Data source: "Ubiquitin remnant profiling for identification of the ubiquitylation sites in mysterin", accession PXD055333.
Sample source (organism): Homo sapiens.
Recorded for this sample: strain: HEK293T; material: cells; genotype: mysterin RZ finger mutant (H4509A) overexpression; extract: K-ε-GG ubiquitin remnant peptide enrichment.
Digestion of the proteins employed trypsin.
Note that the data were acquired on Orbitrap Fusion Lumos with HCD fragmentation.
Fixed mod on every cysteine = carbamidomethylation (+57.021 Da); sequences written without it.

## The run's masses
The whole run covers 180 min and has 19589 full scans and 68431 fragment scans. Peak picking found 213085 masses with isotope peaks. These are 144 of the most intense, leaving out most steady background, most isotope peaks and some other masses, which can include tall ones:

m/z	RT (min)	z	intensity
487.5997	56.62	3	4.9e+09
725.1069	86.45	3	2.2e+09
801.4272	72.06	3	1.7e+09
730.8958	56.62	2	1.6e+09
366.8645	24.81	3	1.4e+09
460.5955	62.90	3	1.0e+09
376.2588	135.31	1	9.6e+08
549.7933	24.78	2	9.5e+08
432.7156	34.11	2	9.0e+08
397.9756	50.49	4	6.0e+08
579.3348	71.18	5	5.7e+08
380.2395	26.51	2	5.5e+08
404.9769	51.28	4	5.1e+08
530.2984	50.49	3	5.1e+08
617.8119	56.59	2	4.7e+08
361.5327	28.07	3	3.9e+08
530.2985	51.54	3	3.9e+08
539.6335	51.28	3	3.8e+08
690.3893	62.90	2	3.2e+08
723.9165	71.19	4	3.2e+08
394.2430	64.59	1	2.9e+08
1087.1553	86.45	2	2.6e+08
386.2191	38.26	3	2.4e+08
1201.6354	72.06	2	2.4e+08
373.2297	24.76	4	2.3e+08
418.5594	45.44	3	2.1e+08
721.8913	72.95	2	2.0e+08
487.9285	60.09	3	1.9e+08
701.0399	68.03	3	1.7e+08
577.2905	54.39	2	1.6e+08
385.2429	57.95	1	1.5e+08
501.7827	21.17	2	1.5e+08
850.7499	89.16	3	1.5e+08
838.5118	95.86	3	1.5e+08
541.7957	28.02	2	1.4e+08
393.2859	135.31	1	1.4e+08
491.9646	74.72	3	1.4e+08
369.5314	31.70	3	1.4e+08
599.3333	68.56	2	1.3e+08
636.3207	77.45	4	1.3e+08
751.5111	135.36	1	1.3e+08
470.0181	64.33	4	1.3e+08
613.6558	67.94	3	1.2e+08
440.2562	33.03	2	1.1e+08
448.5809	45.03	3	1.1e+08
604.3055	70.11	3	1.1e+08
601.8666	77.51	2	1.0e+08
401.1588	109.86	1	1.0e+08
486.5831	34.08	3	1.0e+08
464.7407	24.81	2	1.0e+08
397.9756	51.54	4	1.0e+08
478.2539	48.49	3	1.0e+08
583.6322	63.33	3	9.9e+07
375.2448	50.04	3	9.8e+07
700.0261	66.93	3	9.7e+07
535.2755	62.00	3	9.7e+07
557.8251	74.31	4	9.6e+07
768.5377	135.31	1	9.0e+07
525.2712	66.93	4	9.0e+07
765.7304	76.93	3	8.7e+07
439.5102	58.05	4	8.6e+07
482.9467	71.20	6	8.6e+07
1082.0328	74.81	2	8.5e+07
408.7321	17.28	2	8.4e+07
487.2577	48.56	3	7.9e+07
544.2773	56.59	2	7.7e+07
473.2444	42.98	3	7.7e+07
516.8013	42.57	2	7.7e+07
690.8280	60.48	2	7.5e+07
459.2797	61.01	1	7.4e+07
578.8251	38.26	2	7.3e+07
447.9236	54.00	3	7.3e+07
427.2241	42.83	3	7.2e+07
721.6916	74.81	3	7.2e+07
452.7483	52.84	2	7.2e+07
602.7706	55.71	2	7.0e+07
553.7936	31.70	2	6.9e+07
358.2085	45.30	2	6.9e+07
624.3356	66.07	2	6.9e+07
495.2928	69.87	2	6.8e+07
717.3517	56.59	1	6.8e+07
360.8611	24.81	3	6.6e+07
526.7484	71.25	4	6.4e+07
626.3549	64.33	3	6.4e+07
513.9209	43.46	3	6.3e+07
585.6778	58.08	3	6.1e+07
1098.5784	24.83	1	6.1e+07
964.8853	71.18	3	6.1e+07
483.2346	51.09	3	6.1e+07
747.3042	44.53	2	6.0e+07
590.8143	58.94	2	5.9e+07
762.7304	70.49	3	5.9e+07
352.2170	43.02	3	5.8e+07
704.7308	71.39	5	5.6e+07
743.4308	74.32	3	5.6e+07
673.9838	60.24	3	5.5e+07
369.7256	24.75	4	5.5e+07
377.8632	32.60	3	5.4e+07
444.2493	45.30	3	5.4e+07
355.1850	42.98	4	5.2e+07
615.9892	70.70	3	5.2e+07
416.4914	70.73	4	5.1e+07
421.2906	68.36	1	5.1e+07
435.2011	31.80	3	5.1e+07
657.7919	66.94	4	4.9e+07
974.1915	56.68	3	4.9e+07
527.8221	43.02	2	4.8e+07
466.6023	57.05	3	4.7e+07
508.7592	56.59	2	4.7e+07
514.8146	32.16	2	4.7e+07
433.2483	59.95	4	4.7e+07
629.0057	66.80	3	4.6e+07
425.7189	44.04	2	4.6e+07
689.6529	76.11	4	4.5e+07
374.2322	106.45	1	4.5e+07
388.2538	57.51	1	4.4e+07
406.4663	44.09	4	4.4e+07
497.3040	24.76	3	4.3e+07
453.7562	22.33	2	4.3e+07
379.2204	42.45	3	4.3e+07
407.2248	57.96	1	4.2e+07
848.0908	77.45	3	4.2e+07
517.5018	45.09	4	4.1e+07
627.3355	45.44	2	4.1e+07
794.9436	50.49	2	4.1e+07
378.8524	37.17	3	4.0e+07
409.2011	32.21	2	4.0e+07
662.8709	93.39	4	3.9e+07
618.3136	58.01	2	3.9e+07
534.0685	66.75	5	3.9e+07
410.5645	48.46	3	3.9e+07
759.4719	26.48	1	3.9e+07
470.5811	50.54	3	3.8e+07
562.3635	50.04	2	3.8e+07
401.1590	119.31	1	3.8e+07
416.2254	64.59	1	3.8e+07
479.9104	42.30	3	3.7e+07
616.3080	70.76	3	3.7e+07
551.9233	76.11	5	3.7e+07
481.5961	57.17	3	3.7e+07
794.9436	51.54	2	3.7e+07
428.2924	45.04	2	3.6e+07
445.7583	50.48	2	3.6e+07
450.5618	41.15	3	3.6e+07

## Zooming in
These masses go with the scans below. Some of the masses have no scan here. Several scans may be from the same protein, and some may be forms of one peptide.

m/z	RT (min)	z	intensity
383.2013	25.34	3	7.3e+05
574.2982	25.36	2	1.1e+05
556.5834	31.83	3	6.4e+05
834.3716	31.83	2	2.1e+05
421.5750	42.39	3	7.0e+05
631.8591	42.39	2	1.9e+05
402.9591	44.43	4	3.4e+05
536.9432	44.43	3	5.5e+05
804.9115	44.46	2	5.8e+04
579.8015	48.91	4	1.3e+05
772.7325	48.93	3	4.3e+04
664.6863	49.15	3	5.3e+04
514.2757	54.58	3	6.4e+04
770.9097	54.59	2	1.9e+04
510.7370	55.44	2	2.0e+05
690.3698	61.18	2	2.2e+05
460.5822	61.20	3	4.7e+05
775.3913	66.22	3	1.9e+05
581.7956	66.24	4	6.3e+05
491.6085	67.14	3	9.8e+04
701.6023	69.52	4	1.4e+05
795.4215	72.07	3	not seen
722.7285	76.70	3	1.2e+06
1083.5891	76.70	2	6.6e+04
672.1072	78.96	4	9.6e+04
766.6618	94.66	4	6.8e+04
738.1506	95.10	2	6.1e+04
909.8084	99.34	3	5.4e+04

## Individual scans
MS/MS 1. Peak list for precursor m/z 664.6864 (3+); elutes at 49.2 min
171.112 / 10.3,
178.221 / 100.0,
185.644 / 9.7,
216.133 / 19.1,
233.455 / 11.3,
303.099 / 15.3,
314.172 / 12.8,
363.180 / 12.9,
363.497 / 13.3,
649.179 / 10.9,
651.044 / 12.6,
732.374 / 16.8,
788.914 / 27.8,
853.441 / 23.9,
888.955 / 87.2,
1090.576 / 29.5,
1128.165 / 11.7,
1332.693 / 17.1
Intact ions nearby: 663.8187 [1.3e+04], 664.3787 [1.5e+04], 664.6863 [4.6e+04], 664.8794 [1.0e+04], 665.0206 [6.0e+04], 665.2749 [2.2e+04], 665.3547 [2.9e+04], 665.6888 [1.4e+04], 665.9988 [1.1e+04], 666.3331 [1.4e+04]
Fragment ions:
1090.58  y8
1332.69  y10 +EI
732.37  y11++ +M
788.91  y12++ +L
853.44  y13++ +E
888.96  y14++ +A
216.13  b2 +SK
Candidates:
#1 SKAELMEISEDKTK[+114.0429]IR	0.45
#2 SKAELMEISEDK[+114.0429]TKIR	0.45
The peaks do not settle the modification site.
Protein: Lupus La protein (SSB, P05455)

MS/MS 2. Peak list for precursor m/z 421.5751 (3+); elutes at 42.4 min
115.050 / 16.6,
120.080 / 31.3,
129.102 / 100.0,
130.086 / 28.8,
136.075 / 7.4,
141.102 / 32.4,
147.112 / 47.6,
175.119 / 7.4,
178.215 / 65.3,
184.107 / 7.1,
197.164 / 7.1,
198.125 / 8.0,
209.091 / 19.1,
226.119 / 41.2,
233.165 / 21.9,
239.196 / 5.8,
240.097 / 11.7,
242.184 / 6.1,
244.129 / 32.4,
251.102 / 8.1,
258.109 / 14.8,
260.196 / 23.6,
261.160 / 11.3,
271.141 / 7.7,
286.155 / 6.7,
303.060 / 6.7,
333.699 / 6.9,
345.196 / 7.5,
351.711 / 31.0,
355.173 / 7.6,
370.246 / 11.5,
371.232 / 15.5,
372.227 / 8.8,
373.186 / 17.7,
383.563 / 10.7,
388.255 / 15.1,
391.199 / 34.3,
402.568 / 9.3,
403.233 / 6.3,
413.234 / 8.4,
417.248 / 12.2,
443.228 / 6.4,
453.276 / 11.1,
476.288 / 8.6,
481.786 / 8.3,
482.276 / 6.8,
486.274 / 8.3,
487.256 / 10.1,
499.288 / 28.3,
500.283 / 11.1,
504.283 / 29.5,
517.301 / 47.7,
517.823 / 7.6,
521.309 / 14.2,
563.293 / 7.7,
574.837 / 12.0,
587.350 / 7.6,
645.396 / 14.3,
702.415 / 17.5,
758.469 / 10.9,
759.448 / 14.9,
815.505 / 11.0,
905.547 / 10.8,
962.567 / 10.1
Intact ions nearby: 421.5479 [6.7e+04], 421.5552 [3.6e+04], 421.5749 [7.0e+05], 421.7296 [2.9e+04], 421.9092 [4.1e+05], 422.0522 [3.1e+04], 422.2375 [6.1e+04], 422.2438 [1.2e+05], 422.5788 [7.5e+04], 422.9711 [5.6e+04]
Fragment ions:
147.11  y1 +K
260.20  y2 +I
388.26  y3 +Q
517.30  y4 +E
759.45  y5 +K[+114.0429]
244.13  b2 +DK
391.20  b3 +F
504.28  b4 +L
129.10  y1-H2O
130.09  y1-NH3
370.25  y3-H2O
371.23  y3-NH3
499.29  y4-H2O
226.12  b2-H2O
373.19  b3-H2O
486.27  b4-H2O
487.26  b4-NH3
476.29  a4
120.08  Imm-F
Candidates:
#1 DKFLK[+114.0429]EQIK	0.99
Protein: Lupus La protein (SSB, P05455)

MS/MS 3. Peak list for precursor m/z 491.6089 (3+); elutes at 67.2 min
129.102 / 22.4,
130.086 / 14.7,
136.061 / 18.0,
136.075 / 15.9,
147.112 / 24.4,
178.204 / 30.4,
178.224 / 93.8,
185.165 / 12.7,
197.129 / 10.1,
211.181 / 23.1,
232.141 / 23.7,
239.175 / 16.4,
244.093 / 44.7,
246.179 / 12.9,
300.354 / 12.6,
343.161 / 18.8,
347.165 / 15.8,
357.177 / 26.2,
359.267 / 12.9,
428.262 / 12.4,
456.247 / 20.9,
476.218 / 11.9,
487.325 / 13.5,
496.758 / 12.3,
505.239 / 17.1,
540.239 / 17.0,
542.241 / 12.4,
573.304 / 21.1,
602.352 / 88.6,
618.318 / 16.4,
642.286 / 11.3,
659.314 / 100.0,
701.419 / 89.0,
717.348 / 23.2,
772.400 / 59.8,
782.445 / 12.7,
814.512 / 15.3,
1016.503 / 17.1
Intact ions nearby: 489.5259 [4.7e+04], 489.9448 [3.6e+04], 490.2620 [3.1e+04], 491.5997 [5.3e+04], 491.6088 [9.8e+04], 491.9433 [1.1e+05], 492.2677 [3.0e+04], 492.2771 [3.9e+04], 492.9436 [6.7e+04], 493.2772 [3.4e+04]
Fragment ions:
147.11  y1 +K
246.18  y2 +V
359.27  y3 +L
487.33  y4 +Q
602.35  y5 +D
701.42  y6 +V
814.51  y7 +L
505.24  b3 +FK[+114.0429]D
659.31  b5 +PG
772.40  b6 +L
129.10  y1-H2O
130.09  y1-NH3
642.29  b5-NH3
244.09  int DQ
343.16  int VDQ
357.18  int DQL
456.25  int LVDQ
Candidates:
#1 FK[+114.0429]DPGLVDQLVK	0.99
Protein: Serine--tRNA ligase, cytoplasmic (SARS1, P49591)

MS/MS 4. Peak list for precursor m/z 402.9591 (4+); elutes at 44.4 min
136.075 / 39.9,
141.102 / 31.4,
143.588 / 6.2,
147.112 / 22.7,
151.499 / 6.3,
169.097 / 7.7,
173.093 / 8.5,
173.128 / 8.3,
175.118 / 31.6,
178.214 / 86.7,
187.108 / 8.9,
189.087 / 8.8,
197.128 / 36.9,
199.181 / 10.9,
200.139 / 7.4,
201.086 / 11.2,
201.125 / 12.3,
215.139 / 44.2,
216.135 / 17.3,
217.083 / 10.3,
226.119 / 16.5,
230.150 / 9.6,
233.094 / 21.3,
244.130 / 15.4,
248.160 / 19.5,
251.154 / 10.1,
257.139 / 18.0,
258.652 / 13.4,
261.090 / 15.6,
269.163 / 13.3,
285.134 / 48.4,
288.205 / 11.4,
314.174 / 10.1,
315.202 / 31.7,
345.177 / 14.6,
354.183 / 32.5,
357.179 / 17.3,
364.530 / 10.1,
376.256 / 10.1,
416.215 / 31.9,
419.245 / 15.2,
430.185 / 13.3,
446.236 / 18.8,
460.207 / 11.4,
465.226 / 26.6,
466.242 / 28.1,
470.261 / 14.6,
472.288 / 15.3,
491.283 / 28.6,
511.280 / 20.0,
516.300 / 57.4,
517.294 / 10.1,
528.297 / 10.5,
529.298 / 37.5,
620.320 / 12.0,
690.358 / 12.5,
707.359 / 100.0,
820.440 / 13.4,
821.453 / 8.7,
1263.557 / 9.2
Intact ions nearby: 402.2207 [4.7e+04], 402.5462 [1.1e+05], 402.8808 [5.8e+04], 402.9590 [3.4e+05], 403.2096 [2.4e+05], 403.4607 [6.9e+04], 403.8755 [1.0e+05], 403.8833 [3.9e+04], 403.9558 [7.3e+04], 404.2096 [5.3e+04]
Fragment ions:
147.11  y1 +K
248.16  y2 +T
376.26  y3 +K
491.28  y4 +D
620.32  y5 +E
707.36  y6 +S
354.18  y6++
820.44  y7 +I
465.23  y12+++
216.14  b2 +SK
416.22  b4 +AE
529.30  b5 +L
230.15  y2-H2O
345.18  y6-H2O++
466.24  y8-H2O++
269.16  b3-H2O
511.28  b5-H2O
314.17  int AEL
460.21  int SEDK
Candidates:
#1 SKAELMEISEDKTK	0.99
Protein: Lupus La protein (SSB, P05455)

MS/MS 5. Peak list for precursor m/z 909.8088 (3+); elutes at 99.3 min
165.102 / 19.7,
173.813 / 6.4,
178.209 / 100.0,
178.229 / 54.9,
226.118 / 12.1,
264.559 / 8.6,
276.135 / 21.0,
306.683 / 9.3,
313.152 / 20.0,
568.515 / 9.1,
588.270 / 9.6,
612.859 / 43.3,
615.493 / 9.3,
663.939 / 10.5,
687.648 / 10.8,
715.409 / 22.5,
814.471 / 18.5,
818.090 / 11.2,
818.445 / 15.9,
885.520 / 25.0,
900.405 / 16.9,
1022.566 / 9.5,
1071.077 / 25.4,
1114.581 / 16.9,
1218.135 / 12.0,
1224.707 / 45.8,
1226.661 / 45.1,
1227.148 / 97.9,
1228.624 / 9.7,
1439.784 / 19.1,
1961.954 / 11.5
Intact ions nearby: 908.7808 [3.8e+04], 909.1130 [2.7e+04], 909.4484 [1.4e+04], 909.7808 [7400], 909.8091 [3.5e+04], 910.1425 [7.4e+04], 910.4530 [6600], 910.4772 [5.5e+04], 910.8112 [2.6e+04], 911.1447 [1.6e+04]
Fragment ions:
715.41  y6
814.47  y7 +V
885.52  y8 +A
1224.71  y10 +PK[+114.0429]
612.86  y10++
1439.78  y12 +TN
1226.66  y21++
276.14  b2 +FQ
588.27  b5 +PQS
1218.14  y21-NH3++
313.15  int PQS
Candidates:
#1 FQPQSPDFLDITNPK[+114.0429]AVLENALR	0.90
Protein: Ubiquitin recognition factor in ER-associated degradation protein 1 (UFD1, Q92890)

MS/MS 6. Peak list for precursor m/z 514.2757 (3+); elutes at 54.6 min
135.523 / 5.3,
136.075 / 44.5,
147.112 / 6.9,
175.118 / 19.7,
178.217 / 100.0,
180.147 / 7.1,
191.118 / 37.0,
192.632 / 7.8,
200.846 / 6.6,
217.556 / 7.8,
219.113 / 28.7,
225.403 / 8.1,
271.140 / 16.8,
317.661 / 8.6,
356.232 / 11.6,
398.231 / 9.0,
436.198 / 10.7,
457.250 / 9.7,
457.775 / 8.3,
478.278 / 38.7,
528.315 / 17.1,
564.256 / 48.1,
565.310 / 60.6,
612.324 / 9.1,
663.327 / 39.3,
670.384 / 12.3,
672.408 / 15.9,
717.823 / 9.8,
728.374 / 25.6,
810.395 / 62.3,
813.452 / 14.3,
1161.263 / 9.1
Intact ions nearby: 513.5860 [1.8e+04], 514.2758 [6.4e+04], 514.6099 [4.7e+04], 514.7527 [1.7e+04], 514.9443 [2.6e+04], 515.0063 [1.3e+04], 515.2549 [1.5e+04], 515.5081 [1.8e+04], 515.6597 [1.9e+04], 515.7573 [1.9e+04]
Fragment ions:
175.12  y1 +R
478.28  y4 +GVF
565.31  y5 +S
728.37  y6 +Y
356.23  b2 +LK[+114.0429]
528.32  b4 +AT
813.45  b7 +PST
136.08  Imm-Y
Candidates:
#1 LK[+114.0429]ATPSTYSGVFR	0.99
Protein: Protein PRRC2A (PRRC2A, P48634)

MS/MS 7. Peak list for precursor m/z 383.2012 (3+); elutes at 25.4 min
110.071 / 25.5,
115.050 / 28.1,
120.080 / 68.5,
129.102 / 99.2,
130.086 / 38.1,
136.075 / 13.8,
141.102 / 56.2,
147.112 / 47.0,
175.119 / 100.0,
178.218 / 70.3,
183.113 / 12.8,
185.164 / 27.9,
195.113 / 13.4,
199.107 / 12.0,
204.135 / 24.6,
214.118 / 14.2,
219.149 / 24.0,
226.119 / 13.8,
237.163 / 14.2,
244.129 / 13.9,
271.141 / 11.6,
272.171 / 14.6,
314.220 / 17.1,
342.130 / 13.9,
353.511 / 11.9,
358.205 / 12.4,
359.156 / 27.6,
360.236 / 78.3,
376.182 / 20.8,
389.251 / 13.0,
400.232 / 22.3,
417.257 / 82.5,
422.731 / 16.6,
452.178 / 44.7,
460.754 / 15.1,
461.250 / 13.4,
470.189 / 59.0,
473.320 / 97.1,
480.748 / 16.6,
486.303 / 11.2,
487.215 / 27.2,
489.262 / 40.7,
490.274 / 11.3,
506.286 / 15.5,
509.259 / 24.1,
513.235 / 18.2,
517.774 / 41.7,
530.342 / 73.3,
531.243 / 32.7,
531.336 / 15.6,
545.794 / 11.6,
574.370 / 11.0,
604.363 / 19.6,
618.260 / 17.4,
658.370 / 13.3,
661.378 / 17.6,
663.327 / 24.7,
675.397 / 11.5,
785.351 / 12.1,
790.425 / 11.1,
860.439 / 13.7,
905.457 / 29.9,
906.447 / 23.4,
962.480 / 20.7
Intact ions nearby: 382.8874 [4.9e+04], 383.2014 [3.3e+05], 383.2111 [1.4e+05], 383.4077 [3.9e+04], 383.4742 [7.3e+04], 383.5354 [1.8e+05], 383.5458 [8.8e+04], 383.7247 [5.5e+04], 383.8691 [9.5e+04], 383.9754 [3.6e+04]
Fragment ions:
175.12  y1 +R
417.26  y2 +K[+114.0429]
530.34  y3 +L
661.38  y4 +M
244.13  b2 +KD
359.16  b3 +D
487.22  b4 +Q
618.26  b5 +M
400.23  y2-NH3
226.12  b2-H2O
342.13  b3-NH3
470.19  b4-NH3
Candidates:
#1 KDDQMLK[+114.0429]R	0.99
Protein: Importin subunit alpha-1 (KPNA2, P52292)

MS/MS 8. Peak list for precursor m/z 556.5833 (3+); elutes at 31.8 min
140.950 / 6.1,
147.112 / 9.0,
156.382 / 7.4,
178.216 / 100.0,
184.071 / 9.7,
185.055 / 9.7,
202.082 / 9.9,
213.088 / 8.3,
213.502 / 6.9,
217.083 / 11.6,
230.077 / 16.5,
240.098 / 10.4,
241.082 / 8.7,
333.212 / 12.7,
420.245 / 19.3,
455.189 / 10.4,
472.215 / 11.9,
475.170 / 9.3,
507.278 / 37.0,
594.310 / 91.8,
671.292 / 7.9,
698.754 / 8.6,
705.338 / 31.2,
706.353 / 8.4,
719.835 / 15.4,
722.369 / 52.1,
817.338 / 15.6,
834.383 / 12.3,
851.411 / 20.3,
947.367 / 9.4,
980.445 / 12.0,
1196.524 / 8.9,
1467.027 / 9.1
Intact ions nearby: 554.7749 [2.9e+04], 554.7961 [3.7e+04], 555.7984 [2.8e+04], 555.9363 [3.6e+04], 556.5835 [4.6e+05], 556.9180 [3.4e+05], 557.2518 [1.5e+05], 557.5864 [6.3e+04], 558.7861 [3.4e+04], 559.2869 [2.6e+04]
Fragment ions:
147.11  y1 +K
333.21  y3 +SV
420.25  y4 +S
507.28  y5 +S
594.31  y6 +S
722.37  y7 +Q
851.41  y8 +E
980.45  y9 +E
1196.52  y11 +SE
719.84  y12++ +K[+114.0429]
230.08  b2 +ND
472.22  b3 +K[+114.0429]
817.34  b6 +SEE
705.34  y7-NH3
834.38  y8-NH3
455.19  b3-NH3
202.08  a2
217.08  int SE
475.17  int SEEE
Candidates:
#1 NDK[+114.0429]SEEEQSSSSVK	0.99
Protein: Heterogeneous nuclear ribonucleoproteins C1/C2 (HNRNPC, P07910)

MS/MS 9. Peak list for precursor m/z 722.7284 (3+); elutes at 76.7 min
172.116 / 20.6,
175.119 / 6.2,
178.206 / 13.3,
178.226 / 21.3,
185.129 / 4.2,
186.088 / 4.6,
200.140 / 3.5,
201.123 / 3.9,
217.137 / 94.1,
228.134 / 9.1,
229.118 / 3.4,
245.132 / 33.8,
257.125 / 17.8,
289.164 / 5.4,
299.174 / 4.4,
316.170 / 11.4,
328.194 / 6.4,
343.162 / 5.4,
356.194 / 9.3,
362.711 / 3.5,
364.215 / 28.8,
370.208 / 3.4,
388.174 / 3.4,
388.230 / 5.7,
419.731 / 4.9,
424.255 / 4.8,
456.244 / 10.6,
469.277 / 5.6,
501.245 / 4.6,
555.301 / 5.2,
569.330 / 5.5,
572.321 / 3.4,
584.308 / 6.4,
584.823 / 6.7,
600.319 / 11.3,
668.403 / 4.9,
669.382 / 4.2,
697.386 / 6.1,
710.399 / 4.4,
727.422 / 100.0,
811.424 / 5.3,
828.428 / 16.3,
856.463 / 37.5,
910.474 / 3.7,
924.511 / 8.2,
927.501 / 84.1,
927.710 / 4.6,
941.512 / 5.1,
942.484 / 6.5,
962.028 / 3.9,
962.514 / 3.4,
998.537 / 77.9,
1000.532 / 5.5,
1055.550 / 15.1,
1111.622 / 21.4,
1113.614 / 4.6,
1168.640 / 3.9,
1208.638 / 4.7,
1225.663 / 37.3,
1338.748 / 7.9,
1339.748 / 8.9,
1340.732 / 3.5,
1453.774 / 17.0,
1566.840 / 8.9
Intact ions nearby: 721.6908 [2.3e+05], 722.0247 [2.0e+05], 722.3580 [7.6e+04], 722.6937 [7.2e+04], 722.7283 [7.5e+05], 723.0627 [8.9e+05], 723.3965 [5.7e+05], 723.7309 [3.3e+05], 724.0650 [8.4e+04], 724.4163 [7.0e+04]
Fragment ions:
175.12  y1 +R
289.16  y2 +N
388.23  y3 +V
727.42  y5 +PK[+114.0429]
364.22  y5++
856.46  y6 +E
927.50  y7 +A
998.54  y8 +A
1111.62  y9 +L
1225.66  y10 +N
1338.75  y11 +I
1453.77  y12 +D
245.13  b2 +MI
316.17  b3 +A
501.25  b5 +GQ
600.32  b6 +V
828.43  b8 +LD
941.51  b9 +I
1055.55  b10 +N
1168.64  b11 +L
710.40  y5-NH3
419.73  y6-H2O++
910.47  y7-NH3
1208.64  y10-NH3
217.14  a2
572.32  a6
185.13  int IA
186.09  int GQ
200.14  int QV-CO
201.12  int LD-CO
228.13  int QV
229.12  int LD
257.13  int AGQ
299.17  int NLA
343.16  int DIN
356.19  int AGQV
370.21  int IAGQ
456.24  int QVLD
1339.75  y11 isotope
Candidates:
#1 MIAGQVLDINLAAEPK[+114.0429]VNR	0.99
Protein: Heterogeneous nuclear ribonucleoproteins C1/C2 (HNRNPC, P07910)

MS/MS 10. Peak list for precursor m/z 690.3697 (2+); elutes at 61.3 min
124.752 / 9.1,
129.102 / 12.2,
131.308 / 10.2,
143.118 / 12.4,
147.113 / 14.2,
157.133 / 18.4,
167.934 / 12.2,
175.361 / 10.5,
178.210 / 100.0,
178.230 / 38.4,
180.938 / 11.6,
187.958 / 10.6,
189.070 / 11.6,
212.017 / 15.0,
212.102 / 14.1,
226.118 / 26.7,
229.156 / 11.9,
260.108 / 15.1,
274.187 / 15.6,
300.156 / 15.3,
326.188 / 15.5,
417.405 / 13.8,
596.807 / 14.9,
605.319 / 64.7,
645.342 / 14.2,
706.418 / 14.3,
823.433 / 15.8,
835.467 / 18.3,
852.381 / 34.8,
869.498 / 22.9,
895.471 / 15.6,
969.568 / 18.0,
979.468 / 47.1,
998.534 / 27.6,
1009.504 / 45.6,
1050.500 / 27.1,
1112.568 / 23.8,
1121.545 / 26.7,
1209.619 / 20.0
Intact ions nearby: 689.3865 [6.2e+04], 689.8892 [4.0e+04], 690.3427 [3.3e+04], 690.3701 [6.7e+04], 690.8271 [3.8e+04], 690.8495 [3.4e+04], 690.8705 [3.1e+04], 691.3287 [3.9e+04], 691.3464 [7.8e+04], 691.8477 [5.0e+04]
Fragment ions:
147.11  y1 +K
706.42  y5
835.47  y6 +E
998.53  y7 +Y
1112.57  y8 +N
1209.62  y9 +P
605.32  y9++
129.10  y1-H2O
596.81  y9-NH3++
143.12  a2
Candidates:
#1 GIPNYEFK[+114.0429]LGK	0.98
Protein: Ubiquitin recognition factor in ER-associated degradation protein 1 (UFD1, Q92890)
Probable second peptide in the scan: GMAAAGNYAWVNR (2+, m/z 690.83): b2 189.07, b3 260.11, y5 645.34, y8 979.47, y10 1121.55

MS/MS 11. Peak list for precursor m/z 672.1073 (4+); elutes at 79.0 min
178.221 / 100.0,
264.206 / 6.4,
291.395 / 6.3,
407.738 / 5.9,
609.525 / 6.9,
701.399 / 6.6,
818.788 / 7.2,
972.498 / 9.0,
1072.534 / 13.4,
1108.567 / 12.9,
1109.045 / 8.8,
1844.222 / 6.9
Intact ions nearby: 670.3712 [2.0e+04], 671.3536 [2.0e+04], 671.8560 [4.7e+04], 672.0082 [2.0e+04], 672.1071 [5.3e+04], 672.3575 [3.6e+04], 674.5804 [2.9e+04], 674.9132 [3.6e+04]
Fragment ions:
701.40  y6
407.74  y7++ +L
972.50  y16++
1072.53  y18++ +AE
Candidates:
#1 LGSLVAAEWRPEEGFVELK[+114.0429]SPAGK at M+1	0.50
#2 LGSLVAAEWRPEEGFVELKSPAGK[+114.0429] at M+1	0.05
The peaks do not settle the modification site.
Protein: tRNA-splicing endonuclease subunit Sen54 (TSEN54, Q7Z6J9), if the peptide is right

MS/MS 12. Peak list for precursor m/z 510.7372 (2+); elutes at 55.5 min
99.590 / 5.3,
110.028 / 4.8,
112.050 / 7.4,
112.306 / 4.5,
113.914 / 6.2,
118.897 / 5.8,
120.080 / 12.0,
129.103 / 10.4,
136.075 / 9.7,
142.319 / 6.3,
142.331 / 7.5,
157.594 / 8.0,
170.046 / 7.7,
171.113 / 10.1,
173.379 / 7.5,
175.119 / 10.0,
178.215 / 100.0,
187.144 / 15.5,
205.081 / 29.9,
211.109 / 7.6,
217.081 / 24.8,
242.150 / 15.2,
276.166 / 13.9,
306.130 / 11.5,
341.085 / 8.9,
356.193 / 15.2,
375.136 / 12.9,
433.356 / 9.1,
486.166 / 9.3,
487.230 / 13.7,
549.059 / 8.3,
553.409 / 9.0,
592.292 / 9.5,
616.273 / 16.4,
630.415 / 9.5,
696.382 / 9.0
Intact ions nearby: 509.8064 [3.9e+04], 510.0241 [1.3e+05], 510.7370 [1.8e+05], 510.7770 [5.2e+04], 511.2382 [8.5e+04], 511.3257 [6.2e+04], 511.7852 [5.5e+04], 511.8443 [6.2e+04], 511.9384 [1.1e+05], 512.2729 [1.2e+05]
Fragment ions:
205.08  y2 +DA
306.13  y3 +T
242.15  b2 +LQ
356.19  b3 +N
487.23  b4 +M
616.27  b5 +E
375.14  int NME
Candidates:
#1 LQNMEVTDA	0.99
Protein: Serine--tRNA ligase, cytoplasmic (SARS1, P49591)

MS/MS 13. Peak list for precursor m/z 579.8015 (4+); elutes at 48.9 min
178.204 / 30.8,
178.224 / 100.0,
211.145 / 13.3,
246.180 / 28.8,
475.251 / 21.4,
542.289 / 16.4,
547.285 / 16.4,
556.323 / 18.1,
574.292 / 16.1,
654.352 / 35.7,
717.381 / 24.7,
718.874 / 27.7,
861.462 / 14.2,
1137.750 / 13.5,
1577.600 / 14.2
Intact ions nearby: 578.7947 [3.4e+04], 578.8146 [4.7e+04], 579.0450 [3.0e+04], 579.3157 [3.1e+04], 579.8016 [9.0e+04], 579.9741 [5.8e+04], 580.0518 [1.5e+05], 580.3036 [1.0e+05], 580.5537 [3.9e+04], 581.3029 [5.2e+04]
Fragment ions:
246.18  y2 +VK
475.25  y4 +ND
717.38  y5 +K[+114.0429]
556.32  b5
654.35  b12++
718.87  b13++ +E
Candidates:
#1 RSPSKPLPEVTDEYK[+114.0429]NDVK	0.90
Protein: Lupus La protein (SSB, P05455)

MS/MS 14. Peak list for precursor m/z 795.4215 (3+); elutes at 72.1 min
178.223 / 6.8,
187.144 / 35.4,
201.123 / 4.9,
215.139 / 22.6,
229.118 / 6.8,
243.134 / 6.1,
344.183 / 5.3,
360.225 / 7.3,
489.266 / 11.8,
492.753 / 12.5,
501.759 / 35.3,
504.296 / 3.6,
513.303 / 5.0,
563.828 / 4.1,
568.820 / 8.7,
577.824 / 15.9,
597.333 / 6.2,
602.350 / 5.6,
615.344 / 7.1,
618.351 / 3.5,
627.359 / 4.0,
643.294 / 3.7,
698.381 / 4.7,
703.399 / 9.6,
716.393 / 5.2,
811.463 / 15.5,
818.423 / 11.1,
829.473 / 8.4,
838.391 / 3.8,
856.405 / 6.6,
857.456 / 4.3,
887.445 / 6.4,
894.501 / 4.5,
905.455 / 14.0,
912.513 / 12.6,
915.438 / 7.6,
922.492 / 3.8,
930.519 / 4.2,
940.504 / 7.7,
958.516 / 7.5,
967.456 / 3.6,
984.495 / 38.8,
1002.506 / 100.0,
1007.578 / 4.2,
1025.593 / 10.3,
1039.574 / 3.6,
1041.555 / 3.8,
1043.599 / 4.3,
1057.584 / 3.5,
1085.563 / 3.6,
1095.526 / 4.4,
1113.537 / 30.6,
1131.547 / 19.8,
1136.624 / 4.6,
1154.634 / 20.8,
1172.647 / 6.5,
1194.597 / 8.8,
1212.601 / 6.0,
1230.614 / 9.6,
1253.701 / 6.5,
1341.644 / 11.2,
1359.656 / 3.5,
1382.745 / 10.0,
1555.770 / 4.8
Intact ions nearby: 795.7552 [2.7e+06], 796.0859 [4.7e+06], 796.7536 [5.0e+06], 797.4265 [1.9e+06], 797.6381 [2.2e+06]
Fragment ions: none
Candidates: not identified

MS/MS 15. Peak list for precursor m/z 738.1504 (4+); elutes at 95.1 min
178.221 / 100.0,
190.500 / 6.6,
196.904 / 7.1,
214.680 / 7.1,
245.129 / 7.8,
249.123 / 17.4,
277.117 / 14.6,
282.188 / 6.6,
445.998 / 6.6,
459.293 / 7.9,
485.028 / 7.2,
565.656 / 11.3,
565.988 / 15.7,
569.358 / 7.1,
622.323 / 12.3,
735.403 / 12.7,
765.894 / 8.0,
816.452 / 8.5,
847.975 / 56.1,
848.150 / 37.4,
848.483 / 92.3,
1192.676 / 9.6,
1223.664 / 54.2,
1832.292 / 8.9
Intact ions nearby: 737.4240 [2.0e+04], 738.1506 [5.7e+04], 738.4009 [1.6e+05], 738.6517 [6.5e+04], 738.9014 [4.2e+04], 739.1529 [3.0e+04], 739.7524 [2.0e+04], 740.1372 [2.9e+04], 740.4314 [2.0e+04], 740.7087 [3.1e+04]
Fragment ions:
459.29  y4
1223.66  y11
847.98  y15++
565.66  y15+++
848.15  y23+++
277.12  b2 +EF
249.12  a2
622.32  int PPGLQE
565.99  y15+++ isotope
848.48  y23+++ isotope
Candidates:
#1 EFMPPGLQELIPFVKPAPIEQEPSKK	0.60
Protein: Serine--tRNA ligase, cytoplasmic (SARS1, P49591), if the peptide is right

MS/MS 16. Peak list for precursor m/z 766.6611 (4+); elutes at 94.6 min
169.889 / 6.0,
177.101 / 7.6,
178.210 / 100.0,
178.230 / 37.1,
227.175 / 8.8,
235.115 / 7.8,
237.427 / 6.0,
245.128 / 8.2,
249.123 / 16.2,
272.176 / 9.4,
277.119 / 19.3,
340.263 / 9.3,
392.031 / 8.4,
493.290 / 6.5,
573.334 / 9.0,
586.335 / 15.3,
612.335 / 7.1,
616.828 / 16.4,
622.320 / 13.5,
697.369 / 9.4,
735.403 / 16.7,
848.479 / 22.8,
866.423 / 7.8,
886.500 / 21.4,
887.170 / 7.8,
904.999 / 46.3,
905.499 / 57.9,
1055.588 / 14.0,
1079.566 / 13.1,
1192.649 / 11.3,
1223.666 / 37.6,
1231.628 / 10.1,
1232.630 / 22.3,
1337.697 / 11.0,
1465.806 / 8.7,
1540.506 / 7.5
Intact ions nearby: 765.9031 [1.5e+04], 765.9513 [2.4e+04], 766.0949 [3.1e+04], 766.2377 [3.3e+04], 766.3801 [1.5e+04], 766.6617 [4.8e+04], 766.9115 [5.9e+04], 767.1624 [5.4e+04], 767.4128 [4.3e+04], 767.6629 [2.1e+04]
Fragment ions:
1055.59  y9
1223.67  y11 +PA
612.34  y11++
1465.81  y12 +K[+114.0429]
905.00  y15++ +PFV
277.12  b2 +EF
249.12  a2
586.34  int PFVK[+114.0429]
622.32  int PPGLQE
905.50  y15++ isotope
Candidates:
#1 EFMPPGLQELIPFVK[+114.0429]PAPIEQEPSKK	0.60
Protein: Serine--tRNA ligase, cytoplasmic (SARS1, P49591), if the peptide is right

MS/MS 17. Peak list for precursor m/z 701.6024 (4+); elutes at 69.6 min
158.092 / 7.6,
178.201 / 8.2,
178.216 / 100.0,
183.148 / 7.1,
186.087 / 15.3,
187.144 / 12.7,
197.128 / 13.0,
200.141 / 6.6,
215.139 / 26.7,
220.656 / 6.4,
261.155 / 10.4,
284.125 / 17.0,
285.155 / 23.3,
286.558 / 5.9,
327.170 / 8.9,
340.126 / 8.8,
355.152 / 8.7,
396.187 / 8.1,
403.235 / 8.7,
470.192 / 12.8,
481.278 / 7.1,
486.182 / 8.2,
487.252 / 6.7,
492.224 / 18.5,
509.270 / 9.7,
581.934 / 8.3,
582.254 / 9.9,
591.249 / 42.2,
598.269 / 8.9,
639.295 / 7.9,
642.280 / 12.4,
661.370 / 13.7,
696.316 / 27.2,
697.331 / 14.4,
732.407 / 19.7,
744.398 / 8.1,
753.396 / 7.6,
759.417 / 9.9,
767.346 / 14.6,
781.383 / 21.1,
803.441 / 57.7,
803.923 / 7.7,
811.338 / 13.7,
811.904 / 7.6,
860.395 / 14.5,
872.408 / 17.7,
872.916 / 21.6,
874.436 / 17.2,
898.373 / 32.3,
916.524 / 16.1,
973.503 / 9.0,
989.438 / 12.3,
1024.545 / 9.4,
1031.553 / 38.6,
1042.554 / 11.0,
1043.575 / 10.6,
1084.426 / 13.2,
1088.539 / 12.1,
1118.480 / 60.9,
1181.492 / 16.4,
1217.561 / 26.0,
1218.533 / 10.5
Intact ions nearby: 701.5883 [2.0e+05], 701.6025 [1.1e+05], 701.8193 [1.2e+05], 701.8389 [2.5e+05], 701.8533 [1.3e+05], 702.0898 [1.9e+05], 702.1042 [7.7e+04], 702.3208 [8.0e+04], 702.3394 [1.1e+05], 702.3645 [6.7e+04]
Fragment ions:
403.24  y3 +VER
759.42  y5 +NK[+114.0429]
874.44  y6 +D
973.50  y7 +V
487.25  y7++
1088.54  y8 +D
1217.56  y9 +E
767.35  y12++ +SND
872.41  y14++ +PI
581.93  y14+++
158.09  y1-NH3
396.19  b4-H2O
509.27  b5-H2O
1042.55  b10-H2O
215.14  a2
872.92  y14++ isotope
Candidates:
#1 EIGNLLHPSVPISNDEDVDNK[+114.0429]VER	0.90
Protein: Serine--tRNA ligase, cytoplasmic (SARS1, P49591)

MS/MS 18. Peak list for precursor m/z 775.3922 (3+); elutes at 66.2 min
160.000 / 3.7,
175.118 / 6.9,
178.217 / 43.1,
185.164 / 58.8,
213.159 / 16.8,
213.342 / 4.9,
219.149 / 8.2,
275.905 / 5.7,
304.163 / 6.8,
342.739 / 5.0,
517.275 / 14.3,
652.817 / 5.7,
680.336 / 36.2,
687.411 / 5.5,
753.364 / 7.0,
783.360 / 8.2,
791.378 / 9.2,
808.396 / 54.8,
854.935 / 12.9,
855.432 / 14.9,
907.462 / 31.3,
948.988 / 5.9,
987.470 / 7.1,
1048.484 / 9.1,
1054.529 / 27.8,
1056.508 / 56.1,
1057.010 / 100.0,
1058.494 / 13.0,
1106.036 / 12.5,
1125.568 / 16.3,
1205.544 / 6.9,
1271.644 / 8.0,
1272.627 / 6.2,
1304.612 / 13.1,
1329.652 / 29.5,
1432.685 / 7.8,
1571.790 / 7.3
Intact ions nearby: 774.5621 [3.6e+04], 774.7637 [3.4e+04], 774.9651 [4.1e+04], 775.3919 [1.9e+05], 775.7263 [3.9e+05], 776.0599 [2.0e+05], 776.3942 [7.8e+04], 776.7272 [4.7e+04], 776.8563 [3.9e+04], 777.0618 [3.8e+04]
Fragment ions:
175.12  y1 +R
304.16  y2 +E
517.28  y4 +VN
680.34  y5 +Y
808.40  y6 +Q
907.46  y7 +V
1054.53  y8 +F
1125.57  y9 +A
1272.63  y10 +F
1329.65  y11 +G
1571.79  y12 +K[+114.0429]
854.94  y13++ +H
1056.51  y17++
1106.04  y18++ +V
213.16  b2 +IV
753.36  b7
791.38  y6-NH3
185.16  a2
855.43  y13++ isotope
1057.01  y17++ isotope
Candidates:
#1 IVGCSVHK[+114.0429]GFAFVQYVNER	0.99
Protein: Heterogeneous nuclear ribonucleoproteins C1/C2 (HNRNPC, P07910)

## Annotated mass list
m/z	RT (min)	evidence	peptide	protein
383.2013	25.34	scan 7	KDDQMLK[+114.0429]R	KPNA2
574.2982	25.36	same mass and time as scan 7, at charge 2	KDDQMLK[+114.0429]R	KPNA2
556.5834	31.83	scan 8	NDK[+114.0429]SEEEQSSSSVK	HNRNPC
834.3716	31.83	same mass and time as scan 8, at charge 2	NDK[+114.0429]SEEEQSSSSVK	HNRNPC
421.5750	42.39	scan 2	DKFLK[+114.0429]EQIK	SSB
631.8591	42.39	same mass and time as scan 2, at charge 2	DKFLK[+114.0429]EQIK	SSB
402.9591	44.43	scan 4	SKAELMEISEDKTK	SSB
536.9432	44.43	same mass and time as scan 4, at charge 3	SKAELMEISEDKTK	SSB
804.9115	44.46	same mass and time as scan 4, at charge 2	SKAELMEISEDKTK	SSB
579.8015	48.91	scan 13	RSPSKPLPEVTDEYK[+114.0429]NDVK	SSB
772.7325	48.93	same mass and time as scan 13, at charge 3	RSPSKPLPEVTDEYK[+114.0429]NDVK	SSB
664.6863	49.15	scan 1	SKAELMEISEDKTK[+114.0429]IR (site uncertain)	SSB
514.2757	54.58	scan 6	LK[+114.0429]ATPSTYSGVFR	PRRC2A
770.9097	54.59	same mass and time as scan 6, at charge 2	LK[+114.0429]ATPSTYSGVFR	PRRC2A
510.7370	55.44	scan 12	LQNMEVTDA	SARS1
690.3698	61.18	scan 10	GIPNYEFK[+114.0429]LGK	UFD1
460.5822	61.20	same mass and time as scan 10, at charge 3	GIPNYEFK[+114.0429]LGK	UFD1
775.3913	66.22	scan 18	IVGCSVHK[+114.0429]GFAFVQYVNER	HNRNPC
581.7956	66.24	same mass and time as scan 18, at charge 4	IVGCSVHK[+114.0429]GFAFVQYVNER	HNRNPC
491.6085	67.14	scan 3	FK[+114.0429]DPGLVDQLVK	SARS1
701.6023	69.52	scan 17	EIGNLLHPSVPISNDEDVDNK[+114.0429]VER	SARS1
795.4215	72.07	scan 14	unassigned	-
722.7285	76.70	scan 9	MIAGQVLDINLAAEPK[+114.0429]VNR	HNRNPC
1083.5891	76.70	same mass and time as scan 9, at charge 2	MIAGQVLDINLAAEPK[+114.0429]VNR	HNRNPC
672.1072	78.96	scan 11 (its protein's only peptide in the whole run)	LGSLVAAEWRPEEGFVELK[+114.0429]SPAGK at M+1 (uncertain)	TSEN54, if the peptide is right (rests on one peptide)
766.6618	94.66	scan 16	EFMPPGLQELIPFVK[+114.0429]PAPIEQEPSKK (uncertain)	SARS1, if the peptide is right
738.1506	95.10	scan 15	EFMPPGLQELIPFVKPAPIEQEPSKK (uncertain)	SARS1, if the peptide is right
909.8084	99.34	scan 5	FQPQSPDFLDITNPK[+114.0429]AVLENALR	UFD1

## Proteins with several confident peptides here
- Scans 1, 2, 4 and 13: 4 peptides of Lupus La protein (SSB, P05455). These scans cover residues 33-41 and 75-109 of its 408 residues.
- Scans 3, 12 and 17: 3 peptides of Serine--tRNA ligase, cytoplasmic (SARS1, P49591). These scans cover residues 27-38, 134-157 and 506-514 of its 514 residues. Scans 15 and 16 may belong here too.
- Scans 5 and 10: 2 peptides of Ubiquitin recognition factor in ER-associated degradation protein 1 (UFD1, Q92890). These scans cover residues 125-147 and 257-267 of its 307 residues.
- Scans 8, 9 and 18: 3 peptides of Heterogeneous nuclear ribonucleoproteins C1/C2 (HNRNPC, P07910). These scans cover residues 43-61, 74-92 and 230-243 of its 306 residues.